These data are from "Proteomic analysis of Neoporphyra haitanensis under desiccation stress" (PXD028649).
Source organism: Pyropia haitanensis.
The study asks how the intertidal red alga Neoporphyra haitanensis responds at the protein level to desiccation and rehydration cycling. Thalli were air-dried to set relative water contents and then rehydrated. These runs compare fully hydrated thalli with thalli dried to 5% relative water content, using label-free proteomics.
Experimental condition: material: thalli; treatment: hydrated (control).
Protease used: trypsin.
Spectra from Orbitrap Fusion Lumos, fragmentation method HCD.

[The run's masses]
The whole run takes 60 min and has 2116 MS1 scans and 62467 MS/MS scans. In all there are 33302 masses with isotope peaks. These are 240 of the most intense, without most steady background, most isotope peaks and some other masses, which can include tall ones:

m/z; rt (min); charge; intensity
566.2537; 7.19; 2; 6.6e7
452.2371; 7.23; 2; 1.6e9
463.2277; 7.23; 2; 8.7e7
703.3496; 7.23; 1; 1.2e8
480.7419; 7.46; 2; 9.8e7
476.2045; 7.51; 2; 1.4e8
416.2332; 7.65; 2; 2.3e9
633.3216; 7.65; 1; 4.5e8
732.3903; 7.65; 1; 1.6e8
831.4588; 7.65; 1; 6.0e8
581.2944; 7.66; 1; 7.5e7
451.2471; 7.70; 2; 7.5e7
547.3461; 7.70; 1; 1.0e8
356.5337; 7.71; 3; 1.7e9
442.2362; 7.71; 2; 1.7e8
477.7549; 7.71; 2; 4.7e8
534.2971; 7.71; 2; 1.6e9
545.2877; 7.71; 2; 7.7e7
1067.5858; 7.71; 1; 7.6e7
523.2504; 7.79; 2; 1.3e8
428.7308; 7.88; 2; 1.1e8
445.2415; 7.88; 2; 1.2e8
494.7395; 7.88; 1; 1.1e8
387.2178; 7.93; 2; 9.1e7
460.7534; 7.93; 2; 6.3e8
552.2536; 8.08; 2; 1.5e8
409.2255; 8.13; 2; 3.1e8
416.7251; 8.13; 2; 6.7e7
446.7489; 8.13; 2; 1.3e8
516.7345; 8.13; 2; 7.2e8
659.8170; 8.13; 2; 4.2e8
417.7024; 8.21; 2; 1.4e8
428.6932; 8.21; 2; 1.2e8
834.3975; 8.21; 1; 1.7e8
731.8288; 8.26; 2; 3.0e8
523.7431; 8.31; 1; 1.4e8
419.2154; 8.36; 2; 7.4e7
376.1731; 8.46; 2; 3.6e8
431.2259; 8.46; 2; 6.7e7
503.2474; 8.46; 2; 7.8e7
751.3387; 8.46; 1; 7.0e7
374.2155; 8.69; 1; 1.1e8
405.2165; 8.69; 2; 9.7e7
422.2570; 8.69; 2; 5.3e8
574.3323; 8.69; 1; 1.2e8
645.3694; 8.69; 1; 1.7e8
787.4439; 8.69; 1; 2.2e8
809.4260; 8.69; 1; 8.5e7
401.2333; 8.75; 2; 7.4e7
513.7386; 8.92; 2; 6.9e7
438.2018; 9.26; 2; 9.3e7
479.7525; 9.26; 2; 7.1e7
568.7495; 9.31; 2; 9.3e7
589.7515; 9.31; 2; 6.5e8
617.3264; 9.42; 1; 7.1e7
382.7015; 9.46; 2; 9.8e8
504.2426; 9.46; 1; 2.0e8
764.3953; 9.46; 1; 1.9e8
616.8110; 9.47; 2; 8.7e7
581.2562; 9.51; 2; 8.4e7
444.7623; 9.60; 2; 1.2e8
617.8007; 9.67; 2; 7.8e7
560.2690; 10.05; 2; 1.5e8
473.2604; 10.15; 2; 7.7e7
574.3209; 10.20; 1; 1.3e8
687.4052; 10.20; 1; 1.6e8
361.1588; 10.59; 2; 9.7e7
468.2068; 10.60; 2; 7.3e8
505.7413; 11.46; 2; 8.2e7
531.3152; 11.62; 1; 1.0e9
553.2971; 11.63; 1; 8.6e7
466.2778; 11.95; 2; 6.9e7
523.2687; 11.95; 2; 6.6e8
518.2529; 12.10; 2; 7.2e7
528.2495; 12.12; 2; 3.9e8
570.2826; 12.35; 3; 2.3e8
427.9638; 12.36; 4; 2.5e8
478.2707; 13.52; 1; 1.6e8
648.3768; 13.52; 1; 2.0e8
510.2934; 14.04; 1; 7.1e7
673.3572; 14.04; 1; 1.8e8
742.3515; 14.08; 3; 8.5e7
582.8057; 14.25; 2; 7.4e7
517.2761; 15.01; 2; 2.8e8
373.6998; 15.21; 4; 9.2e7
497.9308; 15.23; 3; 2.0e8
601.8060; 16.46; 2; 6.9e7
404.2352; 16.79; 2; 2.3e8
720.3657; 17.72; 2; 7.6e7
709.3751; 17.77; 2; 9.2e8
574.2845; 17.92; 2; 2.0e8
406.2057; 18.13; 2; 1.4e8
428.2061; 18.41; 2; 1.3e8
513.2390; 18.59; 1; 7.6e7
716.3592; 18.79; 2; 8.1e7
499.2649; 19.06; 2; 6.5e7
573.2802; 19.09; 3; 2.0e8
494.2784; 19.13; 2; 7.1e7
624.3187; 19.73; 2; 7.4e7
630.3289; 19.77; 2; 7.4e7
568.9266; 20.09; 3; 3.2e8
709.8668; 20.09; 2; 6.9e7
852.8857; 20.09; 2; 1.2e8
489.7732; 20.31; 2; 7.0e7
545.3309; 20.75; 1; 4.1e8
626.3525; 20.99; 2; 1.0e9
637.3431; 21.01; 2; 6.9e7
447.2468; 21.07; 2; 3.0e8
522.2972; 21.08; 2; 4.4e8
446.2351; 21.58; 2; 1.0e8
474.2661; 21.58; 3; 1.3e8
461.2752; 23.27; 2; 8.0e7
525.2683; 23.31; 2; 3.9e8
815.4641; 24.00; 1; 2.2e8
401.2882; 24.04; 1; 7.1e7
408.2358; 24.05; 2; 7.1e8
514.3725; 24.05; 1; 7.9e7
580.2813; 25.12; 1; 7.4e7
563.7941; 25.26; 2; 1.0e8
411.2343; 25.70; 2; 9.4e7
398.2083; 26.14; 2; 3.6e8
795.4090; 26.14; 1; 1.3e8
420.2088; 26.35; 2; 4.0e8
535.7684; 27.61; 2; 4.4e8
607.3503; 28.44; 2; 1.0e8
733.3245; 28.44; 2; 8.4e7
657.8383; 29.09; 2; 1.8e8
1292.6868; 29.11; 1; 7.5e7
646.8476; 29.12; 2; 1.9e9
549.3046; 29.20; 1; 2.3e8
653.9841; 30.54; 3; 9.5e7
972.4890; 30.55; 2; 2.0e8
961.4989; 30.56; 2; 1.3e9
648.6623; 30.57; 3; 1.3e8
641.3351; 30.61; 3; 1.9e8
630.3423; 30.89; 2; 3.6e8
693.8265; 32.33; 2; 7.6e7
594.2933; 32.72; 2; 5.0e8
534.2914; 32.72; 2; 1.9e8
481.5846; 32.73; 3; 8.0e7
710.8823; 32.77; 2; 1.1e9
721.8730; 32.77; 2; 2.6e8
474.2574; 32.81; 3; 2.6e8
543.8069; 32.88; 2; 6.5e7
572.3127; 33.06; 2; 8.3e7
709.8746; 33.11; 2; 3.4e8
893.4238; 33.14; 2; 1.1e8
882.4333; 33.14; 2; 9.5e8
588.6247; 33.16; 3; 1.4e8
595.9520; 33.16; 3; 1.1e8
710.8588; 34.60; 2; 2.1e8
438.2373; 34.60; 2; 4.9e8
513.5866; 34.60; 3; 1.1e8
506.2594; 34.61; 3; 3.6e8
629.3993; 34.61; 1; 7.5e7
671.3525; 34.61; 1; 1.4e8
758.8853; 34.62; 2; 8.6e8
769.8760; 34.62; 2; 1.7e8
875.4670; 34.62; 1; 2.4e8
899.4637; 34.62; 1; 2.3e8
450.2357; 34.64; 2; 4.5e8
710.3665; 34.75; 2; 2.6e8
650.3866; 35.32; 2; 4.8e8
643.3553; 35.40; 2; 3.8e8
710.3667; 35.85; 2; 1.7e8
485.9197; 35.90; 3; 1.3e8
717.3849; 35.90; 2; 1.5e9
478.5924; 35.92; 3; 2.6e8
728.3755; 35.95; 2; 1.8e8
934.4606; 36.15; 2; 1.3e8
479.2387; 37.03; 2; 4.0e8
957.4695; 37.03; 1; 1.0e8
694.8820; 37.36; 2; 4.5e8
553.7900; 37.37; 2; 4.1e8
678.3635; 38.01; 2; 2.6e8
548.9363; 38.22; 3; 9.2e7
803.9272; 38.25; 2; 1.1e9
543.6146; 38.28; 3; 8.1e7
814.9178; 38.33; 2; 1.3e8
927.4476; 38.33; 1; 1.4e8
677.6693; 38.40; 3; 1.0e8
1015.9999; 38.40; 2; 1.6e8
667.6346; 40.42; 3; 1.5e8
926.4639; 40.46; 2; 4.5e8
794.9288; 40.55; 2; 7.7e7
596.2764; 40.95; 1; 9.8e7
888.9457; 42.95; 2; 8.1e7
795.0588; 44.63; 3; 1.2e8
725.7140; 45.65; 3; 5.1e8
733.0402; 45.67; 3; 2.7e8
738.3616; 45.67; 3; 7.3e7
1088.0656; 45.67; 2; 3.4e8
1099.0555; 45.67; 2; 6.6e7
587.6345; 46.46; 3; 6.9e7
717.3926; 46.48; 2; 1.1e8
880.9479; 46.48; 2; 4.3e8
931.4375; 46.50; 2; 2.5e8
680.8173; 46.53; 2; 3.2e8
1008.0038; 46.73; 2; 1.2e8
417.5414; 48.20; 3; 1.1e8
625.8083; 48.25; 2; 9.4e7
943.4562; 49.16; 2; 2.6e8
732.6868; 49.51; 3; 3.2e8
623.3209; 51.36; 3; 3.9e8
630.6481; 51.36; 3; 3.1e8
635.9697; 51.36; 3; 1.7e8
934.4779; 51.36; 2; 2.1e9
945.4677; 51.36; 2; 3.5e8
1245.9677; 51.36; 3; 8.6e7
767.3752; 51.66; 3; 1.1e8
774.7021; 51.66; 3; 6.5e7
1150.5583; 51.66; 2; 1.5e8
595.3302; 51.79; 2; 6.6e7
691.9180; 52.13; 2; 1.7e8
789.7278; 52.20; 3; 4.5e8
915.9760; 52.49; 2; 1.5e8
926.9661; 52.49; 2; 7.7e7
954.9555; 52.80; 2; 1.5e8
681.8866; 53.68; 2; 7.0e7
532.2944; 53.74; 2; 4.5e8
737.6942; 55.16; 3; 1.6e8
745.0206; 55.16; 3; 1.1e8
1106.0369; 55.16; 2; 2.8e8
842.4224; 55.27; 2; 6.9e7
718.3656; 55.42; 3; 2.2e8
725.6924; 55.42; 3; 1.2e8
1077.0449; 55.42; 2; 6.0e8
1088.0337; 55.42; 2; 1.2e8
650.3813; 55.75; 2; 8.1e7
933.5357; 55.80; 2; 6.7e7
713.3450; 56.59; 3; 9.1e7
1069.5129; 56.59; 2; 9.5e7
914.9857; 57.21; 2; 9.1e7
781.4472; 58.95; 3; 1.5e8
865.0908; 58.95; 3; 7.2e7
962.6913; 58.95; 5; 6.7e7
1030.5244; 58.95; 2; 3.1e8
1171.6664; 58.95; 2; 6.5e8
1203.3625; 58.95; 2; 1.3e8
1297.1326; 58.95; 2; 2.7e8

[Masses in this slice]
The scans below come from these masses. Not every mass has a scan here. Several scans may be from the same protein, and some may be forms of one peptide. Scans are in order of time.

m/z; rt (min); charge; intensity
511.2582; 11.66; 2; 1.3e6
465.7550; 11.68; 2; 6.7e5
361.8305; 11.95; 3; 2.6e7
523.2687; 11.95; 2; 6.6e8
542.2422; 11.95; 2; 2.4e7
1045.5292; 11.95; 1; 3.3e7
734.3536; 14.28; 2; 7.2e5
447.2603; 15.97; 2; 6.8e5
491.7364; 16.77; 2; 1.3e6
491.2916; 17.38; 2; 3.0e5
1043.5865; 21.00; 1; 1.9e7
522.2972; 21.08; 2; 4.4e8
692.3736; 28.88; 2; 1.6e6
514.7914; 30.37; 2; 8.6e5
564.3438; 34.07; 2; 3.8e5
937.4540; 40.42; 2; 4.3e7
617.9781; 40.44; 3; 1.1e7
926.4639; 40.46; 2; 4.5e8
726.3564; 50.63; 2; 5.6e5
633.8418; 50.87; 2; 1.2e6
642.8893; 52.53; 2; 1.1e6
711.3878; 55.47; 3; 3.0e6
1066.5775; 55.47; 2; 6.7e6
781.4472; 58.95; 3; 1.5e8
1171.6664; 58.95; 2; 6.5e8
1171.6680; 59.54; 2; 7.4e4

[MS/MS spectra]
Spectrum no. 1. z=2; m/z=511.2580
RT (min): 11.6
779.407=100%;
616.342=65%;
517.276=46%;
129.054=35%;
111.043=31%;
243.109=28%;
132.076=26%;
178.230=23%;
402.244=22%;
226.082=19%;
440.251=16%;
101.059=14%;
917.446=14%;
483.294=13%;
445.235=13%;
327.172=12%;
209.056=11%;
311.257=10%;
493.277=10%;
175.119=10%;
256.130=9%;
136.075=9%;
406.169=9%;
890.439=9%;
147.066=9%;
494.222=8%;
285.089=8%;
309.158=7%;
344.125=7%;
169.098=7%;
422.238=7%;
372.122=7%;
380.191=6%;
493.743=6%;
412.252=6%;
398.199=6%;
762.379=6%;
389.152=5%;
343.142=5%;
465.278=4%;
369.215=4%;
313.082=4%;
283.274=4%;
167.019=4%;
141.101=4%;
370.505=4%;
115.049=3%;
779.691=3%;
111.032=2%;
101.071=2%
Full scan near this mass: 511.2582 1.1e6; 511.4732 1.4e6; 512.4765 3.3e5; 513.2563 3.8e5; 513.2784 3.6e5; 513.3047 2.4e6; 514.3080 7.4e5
Peptide call: NQYVDQVR (prob. 0.99)
Labelled peaks:
- 101.07: imm(Q)
- 136.08: imm(Y)
- 175.12: y1
- 226.08: b2-NH3
- 243.11: b2
- 389.15: b3-NH3
- 402.24: y3
- 406.17: b3
- 445.24: y7-H2O++
- 517.28: y4
- 616.34: y5
- 762.38: y6-NH3
- 779.41: y6
- 890.44: y7-NH3

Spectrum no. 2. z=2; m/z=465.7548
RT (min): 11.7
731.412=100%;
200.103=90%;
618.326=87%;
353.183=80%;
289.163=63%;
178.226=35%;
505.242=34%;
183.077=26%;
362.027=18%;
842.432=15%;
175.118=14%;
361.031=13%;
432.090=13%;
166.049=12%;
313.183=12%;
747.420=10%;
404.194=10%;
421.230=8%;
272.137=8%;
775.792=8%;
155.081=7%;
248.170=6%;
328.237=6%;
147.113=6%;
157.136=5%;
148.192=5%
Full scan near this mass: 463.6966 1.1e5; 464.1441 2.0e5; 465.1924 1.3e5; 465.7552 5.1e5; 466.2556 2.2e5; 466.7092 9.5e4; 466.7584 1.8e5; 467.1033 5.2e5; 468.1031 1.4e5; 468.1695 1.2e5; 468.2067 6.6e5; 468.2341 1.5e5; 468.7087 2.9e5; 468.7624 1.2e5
Peptide call: AQILTDNR (prob. 0.99)
Labelled peaks:
- 175.12: y1
- 183.08: b2-NH3
- 200.10: b2
- 272.14: y2-NH3
- 289.16: y2
- 313.18: b3
- 404.19: y3
- 421.23: y7-H2O++
- 505.24: y4
- 618.33: y5
- 731.41: y6
- 842.43: y7-NH3

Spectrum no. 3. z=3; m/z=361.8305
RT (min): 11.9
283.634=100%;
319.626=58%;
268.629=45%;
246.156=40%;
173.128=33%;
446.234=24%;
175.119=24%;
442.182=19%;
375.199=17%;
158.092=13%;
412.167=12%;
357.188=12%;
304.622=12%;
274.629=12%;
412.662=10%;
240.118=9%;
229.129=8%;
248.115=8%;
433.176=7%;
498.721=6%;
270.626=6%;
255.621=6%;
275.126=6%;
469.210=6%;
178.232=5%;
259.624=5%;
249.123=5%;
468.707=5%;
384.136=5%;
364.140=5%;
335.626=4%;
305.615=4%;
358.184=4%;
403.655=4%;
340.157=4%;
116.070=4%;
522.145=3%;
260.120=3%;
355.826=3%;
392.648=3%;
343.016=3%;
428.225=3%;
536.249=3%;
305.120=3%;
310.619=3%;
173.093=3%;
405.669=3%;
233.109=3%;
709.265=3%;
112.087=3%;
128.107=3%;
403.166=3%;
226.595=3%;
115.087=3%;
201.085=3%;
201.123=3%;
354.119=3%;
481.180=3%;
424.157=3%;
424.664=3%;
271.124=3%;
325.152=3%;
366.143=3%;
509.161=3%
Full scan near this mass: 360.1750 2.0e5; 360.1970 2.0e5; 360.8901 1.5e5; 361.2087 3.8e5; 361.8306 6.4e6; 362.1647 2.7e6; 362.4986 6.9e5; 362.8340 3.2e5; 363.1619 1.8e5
Peptide call: SIVNADAEAR plus a calcium ion in place of two protons (+37.947 Da), site not determined (prob. 0.90)
Labelled peaks:
- 112.09: imm(R-NH3)
- 158.09: y1-NH3
- 173.13: a2
- 175.12: y1
- 201.12: b2
- 229.13: y2-NH3
- 246.16: y2
- 335.63: y6++
- 355.83: parent-H2O+++
- 357.19: y3-H2O
- 375.20: y3
- 384.14: y7-NH3++
- 392.65: y7++
- 428.23: y4-H2O
- 433.18: y8-H2O++
- 442.18: y8++
- 446.23: y4
- 498.72: y9++

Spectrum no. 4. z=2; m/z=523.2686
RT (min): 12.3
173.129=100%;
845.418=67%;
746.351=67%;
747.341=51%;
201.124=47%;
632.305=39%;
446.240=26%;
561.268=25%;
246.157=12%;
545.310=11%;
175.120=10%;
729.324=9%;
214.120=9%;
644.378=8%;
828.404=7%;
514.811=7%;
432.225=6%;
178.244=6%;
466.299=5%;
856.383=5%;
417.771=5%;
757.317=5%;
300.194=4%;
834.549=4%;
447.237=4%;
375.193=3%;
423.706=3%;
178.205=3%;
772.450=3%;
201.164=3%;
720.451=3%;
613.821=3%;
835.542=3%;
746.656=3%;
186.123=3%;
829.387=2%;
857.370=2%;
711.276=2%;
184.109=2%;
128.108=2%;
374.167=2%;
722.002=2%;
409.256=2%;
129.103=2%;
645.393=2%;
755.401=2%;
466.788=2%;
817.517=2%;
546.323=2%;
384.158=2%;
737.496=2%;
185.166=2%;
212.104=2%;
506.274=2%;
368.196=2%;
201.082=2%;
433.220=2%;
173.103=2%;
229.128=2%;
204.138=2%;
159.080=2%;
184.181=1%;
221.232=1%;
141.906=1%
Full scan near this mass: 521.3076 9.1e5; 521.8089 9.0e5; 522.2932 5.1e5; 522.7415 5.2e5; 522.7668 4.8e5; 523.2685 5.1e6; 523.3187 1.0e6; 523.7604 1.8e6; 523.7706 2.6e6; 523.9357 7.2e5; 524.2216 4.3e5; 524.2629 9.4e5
Against scan 3, this peptide measures about 37.95 Da lighter. Recurring here: that scan's b2, y1, y2 and y4.
Peptide call: SIVNADAEAR (prob. 0.99)
Labelled peaks:
- 173.13: a2
- 175.12: y1
- 186.12: VN-CO internal
- 201.12: b2
- 214.12: VN internal
- 229.13: y2-NH3
- 246.16: y2
- 300.19: b3
- 446.24: y4
- 561.27: y5
- 632.31: y6
- 729.32: y7-NH3
- 746.35: y7
- 828.40: y8-NH3
- 845.42: y8

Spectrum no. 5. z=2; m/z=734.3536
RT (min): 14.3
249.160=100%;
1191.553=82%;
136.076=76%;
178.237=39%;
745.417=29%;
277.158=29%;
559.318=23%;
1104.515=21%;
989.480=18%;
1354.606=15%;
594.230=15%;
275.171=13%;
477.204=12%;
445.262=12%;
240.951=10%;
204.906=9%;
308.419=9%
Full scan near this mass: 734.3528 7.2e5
Peptide call: no reliable match

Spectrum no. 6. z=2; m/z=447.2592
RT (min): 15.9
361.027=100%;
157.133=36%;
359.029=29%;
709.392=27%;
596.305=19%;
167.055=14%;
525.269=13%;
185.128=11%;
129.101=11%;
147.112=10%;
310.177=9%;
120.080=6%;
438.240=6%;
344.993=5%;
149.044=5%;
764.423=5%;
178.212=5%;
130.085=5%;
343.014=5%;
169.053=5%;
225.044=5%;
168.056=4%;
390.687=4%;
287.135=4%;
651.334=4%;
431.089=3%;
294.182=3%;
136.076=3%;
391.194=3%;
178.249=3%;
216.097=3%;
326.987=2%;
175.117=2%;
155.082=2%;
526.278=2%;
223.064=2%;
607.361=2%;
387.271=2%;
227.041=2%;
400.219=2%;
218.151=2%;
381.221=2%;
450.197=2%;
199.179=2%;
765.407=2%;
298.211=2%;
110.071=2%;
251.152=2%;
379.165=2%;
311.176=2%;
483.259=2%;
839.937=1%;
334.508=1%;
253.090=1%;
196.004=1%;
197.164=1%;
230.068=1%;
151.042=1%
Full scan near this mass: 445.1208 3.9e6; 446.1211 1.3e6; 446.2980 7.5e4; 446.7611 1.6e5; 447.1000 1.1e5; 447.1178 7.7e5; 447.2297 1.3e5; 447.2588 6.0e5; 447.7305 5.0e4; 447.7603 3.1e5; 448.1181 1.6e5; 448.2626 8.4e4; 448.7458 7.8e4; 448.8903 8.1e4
Peptide call: AIIASGAYK (prob. 0.99)
Labelled peaks:
- 129.10: y1-H2O
- 130.09: y1-NH3
- 136.08: imm(Y)
- 147.11: y1
- 157.13: a2
- 185.13: b2
- 216.10: ASG internal
- 287.14: ASGA internal
- 298.21: b3
- 310.18: y2
- 379.17: SGAY internal
- 381.22: y3
- 438.24: y4
- 525.27: y5
- 596.31: y6
- 709.39: y7

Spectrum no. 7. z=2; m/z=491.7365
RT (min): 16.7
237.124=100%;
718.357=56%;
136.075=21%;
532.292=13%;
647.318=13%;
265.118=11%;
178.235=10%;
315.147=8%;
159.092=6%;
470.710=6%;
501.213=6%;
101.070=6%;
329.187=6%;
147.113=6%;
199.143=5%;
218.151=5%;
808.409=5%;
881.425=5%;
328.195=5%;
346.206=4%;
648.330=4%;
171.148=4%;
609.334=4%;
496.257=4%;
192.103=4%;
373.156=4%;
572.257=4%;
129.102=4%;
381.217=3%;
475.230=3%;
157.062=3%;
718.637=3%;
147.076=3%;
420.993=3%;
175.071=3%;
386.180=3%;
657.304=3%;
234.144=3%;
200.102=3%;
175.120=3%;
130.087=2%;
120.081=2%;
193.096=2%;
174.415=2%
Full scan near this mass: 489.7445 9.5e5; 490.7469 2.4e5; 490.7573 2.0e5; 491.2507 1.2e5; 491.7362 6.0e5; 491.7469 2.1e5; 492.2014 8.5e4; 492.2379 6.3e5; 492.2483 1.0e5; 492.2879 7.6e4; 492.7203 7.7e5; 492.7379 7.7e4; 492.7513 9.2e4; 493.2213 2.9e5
Peptide call: TYADWQAK (prob. 0.99)
Labelled peaks:
- 101.07: imm(Q)
- 129.10: y1-H2O
- 130.09: y1-NH3
- 136.08: imm(Y)
- 147.11: y1
- 159.09: imm(W)
- 200.10: QA internal
- 218.15: y2
- 237.12: a2
- 265.12: b2
- 315.15: WQ internal
- 329.19: y3-NH3
- 346.21: y3
- 501.21: ADWQ internal
- 532.29: y4
- 647.32: y5
- 718.36: y6
- 881.43: y7

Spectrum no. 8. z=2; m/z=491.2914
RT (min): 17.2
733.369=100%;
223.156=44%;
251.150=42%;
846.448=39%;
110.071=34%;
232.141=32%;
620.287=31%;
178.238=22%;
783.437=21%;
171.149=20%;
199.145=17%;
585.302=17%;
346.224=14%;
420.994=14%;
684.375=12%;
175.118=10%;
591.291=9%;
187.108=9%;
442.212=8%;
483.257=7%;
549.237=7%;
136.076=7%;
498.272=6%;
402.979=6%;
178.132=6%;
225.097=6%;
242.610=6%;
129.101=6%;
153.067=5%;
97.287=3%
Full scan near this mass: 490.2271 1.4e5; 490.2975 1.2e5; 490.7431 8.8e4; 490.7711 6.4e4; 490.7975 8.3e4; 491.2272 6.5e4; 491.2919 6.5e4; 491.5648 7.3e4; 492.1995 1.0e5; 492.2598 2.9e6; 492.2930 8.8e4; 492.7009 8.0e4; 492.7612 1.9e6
Peptide call: VVVVSPPER (prob. 0.95)
Labelled peaks:
- 171.15: a2
- 175.12: y1
- 199.15: b2
- 498.27: y4
- 585.30: y5
- 684.38: y6
- 783.44: y7

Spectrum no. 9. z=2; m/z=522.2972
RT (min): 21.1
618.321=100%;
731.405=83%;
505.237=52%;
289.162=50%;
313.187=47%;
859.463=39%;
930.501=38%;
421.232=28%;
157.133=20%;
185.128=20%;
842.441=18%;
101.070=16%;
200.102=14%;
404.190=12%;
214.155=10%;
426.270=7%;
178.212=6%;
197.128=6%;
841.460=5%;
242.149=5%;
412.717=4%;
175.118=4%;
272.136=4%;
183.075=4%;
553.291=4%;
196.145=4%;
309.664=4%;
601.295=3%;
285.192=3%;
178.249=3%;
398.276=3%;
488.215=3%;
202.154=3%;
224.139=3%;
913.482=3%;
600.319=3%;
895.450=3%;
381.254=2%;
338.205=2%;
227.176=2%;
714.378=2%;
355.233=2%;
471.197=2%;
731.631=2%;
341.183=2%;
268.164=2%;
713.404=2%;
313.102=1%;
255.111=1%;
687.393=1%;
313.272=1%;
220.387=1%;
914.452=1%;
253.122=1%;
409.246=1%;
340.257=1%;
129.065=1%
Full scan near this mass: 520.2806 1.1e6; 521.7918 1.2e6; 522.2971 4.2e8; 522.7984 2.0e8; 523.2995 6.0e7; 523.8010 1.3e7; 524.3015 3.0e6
Against scan 2, the neutral mass is about 113.08 Da heavier. Shared peaks include that scan's y1, y2, y3, y4, y5 and y6. Moved by the same mass: scan 2's b2 to 313.19 (b3 here), b3 to 426.27 (b4 here).
Peptide call: IAQILTDNR (prob. 0.99)
Labelled peaks:
- 101.07: imm(Q)
- 157.13: a2
- 175.12: y1
- 185.13: b2
- 200.10: AQ internal
- 214.16: QI-CO internal
- 227.18: IL internal
- 242.15: QI internal
- 253.12: y4++
- 272.14: y2-NH3
- 285.19: a3
- 289.16: y2
- 309.66: y5++
- 313.19: b3
- 355.23: QIL internal
- 398.28: a4
- 404.19: y3
- 409.25: b4-NH3
- 421.23: y7-H2O++
- 426.27: b4
- 488.22: y4-NH3
- 505.24: y4
- 601.30: y5-NH3
- 618.32: y5
- 714.38: y6-NH3
- 731.41: y6
- 841.46: y7-H2O
- 842.44: y7-NH3
- 859.46: y7
- 913.48: y8-NH3
- 930.50: y8

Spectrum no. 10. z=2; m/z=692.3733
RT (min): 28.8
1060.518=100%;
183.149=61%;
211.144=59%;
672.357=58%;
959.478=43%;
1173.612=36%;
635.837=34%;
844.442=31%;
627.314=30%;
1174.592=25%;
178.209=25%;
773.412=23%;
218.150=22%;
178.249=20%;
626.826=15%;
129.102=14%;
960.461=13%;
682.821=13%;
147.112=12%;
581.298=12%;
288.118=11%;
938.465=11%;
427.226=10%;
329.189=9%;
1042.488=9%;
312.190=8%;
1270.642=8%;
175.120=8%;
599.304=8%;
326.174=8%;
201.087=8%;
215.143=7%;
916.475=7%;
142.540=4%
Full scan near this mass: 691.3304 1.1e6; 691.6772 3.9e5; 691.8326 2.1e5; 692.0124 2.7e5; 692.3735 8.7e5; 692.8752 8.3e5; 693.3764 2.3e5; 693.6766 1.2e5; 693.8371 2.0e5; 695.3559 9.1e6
Peptide call: LPLTDATPEVEAK (prob. 0.99)
Labelled peaks:
- 129.10: y1-H2O
- 147.11: y1
- 183.15: a2
- 201.09: EA internal
- 211.14: b2
- 218.15: y2
- 288.12: TDA internal
- 312.19: PLT internal
- 326.17: PEV internal
- 599.30: PLTDAT internal
- 626.83: y12-H2O++
- 627.31: y12-NH3++
- 635.84: y12++
- 672.36: y6
- 773.41: y7
- 844.44: y8
- 938.47: b9
- 959.48: y9
- 1042.49: y10-H2O
- 1060.52: y10
- 1173.61: y11
- 1270.64: y12

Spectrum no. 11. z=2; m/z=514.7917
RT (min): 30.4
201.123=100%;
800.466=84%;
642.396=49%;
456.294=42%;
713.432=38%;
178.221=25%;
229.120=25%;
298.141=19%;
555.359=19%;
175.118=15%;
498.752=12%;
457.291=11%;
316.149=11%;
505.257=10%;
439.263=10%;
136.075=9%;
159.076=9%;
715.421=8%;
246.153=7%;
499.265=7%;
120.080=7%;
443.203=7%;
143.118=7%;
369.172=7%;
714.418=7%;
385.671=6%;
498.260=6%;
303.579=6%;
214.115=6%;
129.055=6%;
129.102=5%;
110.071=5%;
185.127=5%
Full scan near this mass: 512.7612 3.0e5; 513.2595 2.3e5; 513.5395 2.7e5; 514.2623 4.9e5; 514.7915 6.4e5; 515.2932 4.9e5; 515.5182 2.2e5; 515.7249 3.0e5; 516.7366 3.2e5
Peptide call: DLSASVPLAR (prob. 0.99)
Labelled peaks:
- 159.08: SA internal
- 175.12: y1
- 201.12: a2
- 229.12: b2
- 246.15: y2
- 298.14: b3-H2O
- 316.15: b3
- 369.17: b4-H2O
- 439.26: y4-NH3
- 456.29: y4
- 555.36: y5
- 642.40: y6
- 713.43: y7
- 800.47: y8

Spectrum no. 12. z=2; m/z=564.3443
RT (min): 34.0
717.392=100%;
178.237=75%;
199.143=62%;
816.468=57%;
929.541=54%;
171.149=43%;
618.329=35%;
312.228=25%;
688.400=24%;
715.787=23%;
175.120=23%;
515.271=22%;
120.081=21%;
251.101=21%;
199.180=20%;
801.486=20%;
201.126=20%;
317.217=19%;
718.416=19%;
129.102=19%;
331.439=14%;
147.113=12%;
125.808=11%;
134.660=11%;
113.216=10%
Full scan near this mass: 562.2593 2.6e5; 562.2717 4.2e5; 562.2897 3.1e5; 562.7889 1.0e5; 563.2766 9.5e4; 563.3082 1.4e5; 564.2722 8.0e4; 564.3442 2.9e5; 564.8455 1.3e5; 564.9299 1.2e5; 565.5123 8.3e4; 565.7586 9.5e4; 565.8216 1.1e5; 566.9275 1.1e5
Peptide call: VVLVVESNLR (prob. 0.95)
Labelled peaks:
- 171.15: a2
- 175.12: y1
- 199.14: b2
- 312.23: b3
- 618.33: y5
- 717.39: y6
- 816.47: y7
- 929.54: y8

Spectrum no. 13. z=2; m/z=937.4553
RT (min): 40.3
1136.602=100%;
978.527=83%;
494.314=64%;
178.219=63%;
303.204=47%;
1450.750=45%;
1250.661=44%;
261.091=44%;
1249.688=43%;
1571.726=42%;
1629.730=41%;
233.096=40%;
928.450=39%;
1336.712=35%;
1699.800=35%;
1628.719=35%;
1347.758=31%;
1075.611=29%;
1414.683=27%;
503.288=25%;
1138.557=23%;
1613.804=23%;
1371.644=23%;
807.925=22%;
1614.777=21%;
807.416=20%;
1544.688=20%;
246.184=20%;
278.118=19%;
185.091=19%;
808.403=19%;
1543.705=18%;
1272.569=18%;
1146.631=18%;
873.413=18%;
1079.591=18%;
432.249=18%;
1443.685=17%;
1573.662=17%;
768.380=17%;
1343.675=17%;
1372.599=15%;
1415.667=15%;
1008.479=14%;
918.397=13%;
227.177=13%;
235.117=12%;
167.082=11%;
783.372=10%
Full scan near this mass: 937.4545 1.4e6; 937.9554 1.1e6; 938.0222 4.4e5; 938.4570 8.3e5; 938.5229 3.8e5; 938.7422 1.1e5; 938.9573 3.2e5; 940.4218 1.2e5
Peptide call: none found

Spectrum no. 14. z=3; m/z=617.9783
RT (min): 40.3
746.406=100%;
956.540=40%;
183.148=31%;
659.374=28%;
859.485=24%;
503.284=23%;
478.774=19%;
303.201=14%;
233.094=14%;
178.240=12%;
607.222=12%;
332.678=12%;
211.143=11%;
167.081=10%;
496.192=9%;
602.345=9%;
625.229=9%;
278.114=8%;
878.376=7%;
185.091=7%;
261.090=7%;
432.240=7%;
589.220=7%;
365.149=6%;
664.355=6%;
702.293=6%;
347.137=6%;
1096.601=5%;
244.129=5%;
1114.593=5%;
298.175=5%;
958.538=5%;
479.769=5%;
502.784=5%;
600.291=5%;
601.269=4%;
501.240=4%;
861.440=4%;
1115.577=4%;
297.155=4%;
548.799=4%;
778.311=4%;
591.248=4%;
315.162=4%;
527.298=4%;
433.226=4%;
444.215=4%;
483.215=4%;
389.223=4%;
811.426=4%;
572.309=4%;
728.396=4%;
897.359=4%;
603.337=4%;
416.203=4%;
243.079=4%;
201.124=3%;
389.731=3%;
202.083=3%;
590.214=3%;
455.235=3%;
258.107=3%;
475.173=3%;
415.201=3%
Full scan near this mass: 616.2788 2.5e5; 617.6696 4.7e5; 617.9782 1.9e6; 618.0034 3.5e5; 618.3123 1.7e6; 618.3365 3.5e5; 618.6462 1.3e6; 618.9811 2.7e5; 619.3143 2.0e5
Peptide call: EMYNSLGTPISGVAEGVK (prob. 0.99)
Labelled peaks:
- 183.15: PI-CO internal
- 201.12: SL internal
- 202.08: NS internal
- 211.14: PI internal
- 233.09: a2
- 243.08: b2-H2O
- 244.13: SGV internal
- 258.11: AEG internal
- 261.09: b2
- 278.11: YN internal
- 298.18: PIS internal
- 303.20: y3
- 432.24: y4
- 478.77: y10++
- 503.28: y5
- 548.80: y12-H2O++
- 602.35: y6
- 607.22: b5-H2O
- 625.23: b5
- 659.37: y7
- 728.40: y8-H2O
- 746.41: y8
- 778.31: b7-NH3
- 859.49: y9
- 878.38: b8-H2O
- 956.54: y10
- 1096.60: y12-H2O
- 1114.59: y12

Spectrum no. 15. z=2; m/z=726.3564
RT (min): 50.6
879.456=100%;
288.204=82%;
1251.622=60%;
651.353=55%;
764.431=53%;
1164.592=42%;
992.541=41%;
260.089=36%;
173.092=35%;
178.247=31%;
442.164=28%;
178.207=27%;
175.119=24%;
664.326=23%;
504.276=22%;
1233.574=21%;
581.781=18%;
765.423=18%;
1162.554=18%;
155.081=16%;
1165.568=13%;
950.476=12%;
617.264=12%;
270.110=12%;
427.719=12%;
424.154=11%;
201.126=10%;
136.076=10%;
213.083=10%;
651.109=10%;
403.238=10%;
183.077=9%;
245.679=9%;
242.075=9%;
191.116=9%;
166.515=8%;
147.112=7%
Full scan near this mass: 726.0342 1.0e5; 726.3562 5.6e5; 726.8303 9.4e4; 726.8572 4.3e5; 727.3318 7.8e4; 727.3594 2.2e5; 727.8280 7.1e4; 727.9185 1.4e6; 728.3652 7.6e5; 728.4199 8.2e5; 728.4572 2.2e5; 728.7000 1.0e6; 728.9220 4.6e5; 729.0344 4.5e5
Peptide call: EASGDLDLFTDIR (prob. 0.99)
Labelled peaks:
- 173.09: a2
- 175.12: y1
- 183.08: b2-H2O
- 260.09: SGD internal
- 270.11: b3-H2O
- 288.20: y2
- 504.28: y4
- 651.35: y5
- 764.43: y6
- 879.46: y7
- 992.54: y8
- 1164.59: y10
- 1251.62: y11

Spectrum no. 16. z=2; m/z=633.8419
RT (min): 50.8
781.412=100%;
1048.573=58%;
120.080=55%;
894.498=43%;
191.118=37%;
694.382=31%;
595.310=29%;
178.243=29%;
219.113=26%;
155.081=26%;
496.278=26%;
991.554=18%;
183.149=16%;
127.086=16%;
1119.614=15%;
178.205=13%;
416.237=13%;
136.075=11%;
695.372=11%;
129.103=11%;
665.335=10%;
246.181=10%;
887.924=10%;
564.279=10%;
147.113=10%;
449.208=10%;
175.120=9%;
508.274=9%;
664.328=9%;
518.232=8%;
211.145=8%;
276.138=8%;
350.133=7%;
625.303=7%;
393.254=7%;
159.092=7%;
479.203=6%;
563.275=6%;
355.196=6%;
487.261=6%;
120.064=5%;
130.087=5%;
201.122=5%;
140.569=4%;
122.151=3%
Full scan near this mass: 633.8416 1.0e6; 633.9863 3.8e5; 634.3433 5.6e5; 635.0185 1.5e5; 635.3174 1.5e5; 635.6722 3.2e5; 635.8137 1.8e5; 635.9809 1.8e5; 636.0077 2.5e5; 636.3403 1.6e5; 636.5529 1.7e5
Peptide call: FAGPLSVSDFVK (prob. 0.99)
Labelled peaks:
- 120.08: imm(F)
- 127.09: GP-CO internal
- 129.10: y1-H2O
- 130.09: y1-NH3
- 147.11: y1
- 155.08: GP internal
- 183.15: PL-CO internal
- 191.12: a2
- 211.15: PL internal
- 219.11: b2
- 246.18: y2
- 276.14: b3
- 355.20: GPLS internal
- 393.25: y3
- 449.21: VSDF internal
- 496.28: y9++
- 508.27: y4
- 595.31: y5
- 694.38: y6
- 781.41: y7
- 894.50: y8
- 991.55: y9
- 1048.57: y10
- 1119.61: y11

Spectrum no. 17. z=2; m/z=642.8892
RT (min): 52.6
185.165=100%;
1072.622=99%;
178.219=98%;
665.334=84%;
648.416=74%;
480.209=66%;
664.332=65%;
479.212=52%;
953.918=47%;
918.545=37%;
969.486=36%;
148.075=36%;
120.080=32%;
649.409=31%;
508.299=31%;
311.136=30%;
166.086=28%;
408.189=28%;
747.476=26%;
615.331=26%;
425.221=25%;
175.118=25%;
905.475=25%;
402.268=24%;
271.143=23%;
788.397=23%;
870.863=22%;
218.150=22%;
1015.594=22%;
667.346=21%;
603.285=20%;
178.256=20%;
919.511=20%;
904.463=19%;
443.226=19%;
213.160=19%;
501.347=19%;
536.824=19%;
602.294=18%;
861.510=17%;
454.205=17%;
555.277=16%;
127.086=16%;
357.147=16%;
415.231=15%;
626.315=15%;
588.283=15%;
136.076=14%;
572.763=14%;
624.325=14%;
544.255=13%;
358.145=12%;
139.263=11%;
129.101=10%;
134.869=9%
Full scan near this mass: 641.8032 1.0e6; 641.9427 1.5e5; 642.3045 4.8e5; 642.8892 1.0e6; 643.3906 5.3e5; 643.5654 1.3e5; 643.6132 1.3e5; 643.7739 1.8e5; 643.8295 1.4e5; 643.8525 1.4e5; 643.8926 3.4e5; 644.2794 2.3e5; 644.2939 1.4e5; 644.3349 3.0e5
Peptide call: IVGPGNVFVALAK (prob. 0.99)
Labelled peaks:
- 120.08: imm(F)
- 129.10: y1-H2O
- 185.17: a2
- 213.16: b2
- 218.15: y2
- 402.27: y4
- 501.35: y5
- 508.30: y10++
- 648.42: y6
- 747.48: y7
- 861.51: y8
- 918.55: y9
- 1015.59: y10
- 1072.62: y11

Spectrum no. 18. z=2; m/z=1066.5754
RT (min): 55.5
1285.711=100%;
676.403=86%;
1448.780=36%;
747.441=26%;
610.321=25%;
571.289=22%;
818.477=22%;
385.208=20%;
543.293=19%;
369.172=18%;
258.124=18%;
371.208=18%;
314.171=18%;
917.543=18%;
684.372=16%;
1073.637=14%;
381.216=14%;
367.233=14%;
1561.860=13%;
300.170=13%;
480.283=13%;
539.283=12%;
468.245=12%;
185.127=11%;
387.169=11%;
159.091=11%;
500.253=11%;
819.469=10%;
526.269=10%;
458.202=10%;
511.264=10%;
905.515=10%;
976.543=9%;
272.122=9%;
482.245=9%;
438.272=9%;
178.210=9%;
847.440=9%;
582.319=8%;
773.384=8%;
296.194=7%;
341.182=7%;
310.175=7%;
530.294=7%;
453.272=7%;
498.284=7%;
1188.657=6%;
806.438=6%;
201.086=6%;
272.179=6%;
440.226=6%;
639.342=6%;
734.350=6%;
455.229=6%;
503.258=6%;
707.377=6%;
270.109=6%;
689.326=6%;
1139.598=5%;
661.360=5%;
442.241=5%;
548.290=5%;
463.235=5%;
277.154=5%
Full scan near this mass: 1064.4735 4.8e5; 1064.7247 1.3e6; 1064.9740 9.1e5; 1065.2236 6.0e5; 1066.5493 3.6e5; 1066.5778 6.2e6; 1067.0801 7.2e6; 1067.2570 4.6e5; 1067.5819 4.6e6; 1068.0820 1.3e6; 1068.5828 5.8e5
Peptide call: LAEAWLYPDGVVAAPVVAYK (prob. 0.99)
Labelled peaks:
- 159.09: imm(W)
- 185.13: b2
- 201.09: AE internal
- 258.12: AW internal
- 270.11: PDG internal
- 272.12: AEA internal
- 277.15: LY internal
- 300.17: WL internal
- 310.18: y2
- 314.17: b3
- 367.23: APVV internal
- 371.21: AWL internal
- 381.22: y3
- 385.21: b4
- 387.17: EAW internal
- 458.20: AEAW internal
- 463.24: WLY internal
- 468.25: PDGVV internal
- 480.28: y4
- 500.25: EAWL internal
- 530.29: PVVAY internal
- 539.28: PDGVVA internal
- 543.29: a5
- 571.29: b5
- 676.40: y6
- 684.37: b6
- 747.44: y7
- 818.48: y8
- 847.44: b7
- 917.54: y9
- 1073.64: y11
- 1188.66: y12
- 1285.71: y13
- 1448.78: y14
- 1561.86: y15

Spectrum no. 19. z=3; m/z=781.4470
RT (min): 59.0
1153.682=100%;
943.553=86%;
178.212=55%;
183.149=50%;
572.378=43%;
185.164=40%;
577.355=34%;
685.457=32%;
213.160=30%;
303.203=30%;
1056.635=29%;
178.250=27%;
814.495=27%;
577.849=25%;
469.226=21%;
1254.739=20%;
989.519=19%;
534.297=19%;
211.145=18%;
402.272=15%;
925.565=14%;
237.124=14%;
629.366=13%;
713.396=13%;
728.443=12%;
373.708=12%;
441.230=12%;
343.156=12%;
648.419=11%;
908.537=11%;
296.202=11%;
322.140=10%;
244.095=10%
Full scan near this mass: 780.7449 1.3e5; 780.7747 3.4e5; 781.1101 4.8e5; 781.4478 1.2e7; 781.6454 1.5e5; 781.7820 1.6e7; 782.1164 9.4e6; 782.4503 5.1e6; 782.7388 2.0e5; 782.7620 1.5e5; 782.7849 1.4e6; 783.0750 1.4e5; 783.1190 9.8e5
Peptide call: LVTYGIVAGDVTPIEEIGLVGVK (prob. 0.99)
Labelled peaks:
- 183.15: PI-CO internal
- 185.16: a2
- 211.15: PI internal
- 213.16: b2
- 244.10: AGD internal
- 296.20: b3-H2O
- 303.20: y3
- 322.14: TYG internal
- 402.27: y4
- 534.30: b5
- 572.38: y6
- 577.36: y11++
- 629.37: b6-H2O
- 685.46: y7
- 728.44: b7-H2O
- 814.50: y8
- 943.55: y9
- 989.52: b10
- 1056.64: y10
- 1153.68: y11
- 1254.74: y12

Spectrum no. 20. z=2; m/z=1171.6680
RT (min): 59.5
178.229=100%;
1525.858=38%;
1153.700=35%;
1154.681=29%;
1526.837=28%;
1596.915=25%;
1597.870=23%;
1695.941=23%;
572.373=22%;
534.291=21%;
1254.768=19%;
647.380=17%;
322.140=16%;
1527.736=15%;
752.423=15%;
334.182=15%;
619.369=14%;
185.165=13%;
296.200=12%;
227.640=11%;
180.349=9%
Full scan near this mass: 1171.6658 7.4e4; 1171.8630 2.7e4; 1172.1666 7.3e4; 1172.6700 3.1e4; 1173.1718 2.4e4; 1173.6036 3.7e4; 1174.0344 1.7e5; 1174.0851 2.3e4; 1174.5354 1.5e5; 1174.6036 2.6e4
Same neutral mass as scan 19, in a different charge state. The peaks in common include that scan's b5, y6 and y11.
Peptide call: LVTYGIVAGDVTPIEEIGLVGVK (prob. 0.90)
Labelled peaks:
- 185.17: a2
- 296.20: b3-H2O
- 322.14: TYG internal
- 534.29: b5
- 572.37: y6
- 619.37: y12-NH3++
- 647.38: b6
- 1153.70: y11
- 1525.86: y15
- 1596.92: y16
- 1695.94: y17

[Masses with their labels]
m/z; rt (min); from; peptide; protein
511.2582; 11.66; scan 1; NQYVDQVR; Uncharacterized protein (A0ACC3C7L2)
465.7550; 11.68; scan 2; AQILTDNR; apcA
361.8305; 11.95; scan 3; SIVNADAEAR with a calcium ion in place of two protons (+37.947 Da); the site is not settled; apcA
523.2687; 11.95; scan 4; SIVNADAEAR; apcA
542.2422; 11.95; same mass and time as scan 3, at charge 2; SIVNADAEAR plus a calcium ion in place of two protons (+37.947 Da), site not determined; apcA
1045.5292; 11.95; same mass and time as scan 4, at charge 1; SIVNADAEAR; apcA
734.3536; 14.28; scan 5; unlabelled; -
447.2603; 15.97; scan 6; AIIASGAYK; Uncharacterized protein (A0ACC3CBV5)
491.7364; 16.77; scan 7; TYADWQAK; Uncharacterized protein (A0ACC3CBV5)
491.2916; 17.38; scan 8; VVVVSPPER; Uncharacterized protein (A0ACC3BK11)
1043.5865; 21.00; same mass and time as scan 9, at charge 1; IAQILTDNR; apcA
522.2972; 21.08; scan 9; IAQILTDNR; apcA
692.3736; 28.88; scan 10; LPLTDATPEVEAK; Uncharacterized protein (A0ACC3CK57)
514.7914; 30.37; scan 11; DLSASVPLAR; Uncharacterized protein (A0ACC3CA78)
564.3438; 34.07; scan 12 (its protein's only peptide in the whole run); VVLVVESNLR; Uncharacterized protein (A0ACC3CD23) (rests on one peptide)
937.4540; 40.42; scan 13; unlabelled; -
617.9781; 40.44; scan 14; EMYNSLGTPISGVAEGVK; apcA
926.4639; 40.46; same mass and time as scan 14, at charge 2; EMYNSLGTPISGVAEGVK; apcA
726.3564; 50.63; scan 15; EASGDLDLFTDIR; Uncharacterized protein (A0ACC3CK57)
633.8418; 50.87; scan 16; FAGPLSVSDFVK; Uncharacterized protein (A0ACC3BK11)
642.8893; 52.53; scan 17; IVGPGNVFVALAK; Uncharacterized protein (A0ACC3BK11)
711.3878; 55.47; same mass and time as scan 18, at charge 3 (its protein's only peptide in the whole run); LAEAWLYPDGVVAAPVVAYK; Uncharacterized protein (A0ACC3BU75) (rests on one peptide)
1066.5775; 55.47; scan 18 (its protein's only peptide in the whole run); LAEAWLYPDGVVAAPVVAYK; Uncharacterized protein (A0ACC3BU75) (rests on one peptide)
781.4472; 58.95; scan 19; LVTYGIVAGDVTPIEEIGLVGVK; apcA
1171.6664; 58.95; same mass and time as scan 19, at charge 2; LVTYGIVAGDVTPIEEIGLVGVK; apcA
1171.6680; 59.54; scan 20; LVTYGIVAGDVTPIEEIGLVGVK; apcA

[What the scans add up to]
- Scans 2, 3, 4, 9, 14, 19 and 20: 5 peptides of Allophycocyanin alpha chain (apcA, P59856, Pyropia yezoensis). These scans cover residues 7-16, 39-47 and 91-131 of its 161 residues.
- Scans 6 and 7: 2 peptides of Uncharacterized protein (I4F81_010172, A0ACC3CBV5, Pyropia yezoensis). These scans cover residues 269-277 and 454-461 of its 572 residues.
- Scans 8, 16 and 17: 3 peptides of Uncharacterized protein (I4F81_000446, A0ACC3BK11, Pyropia yezoensis). These scans cover residues 164-172, 231-243 and 400-411 of its 453 residues.
- Scans 10 and 15: 2 peptides of Uncharacterized protein (I4F81_012744, A0ACC3CK57, Pyropia yezoensis). These scans cover residues 230-242 and 336-348 of its 359 residues.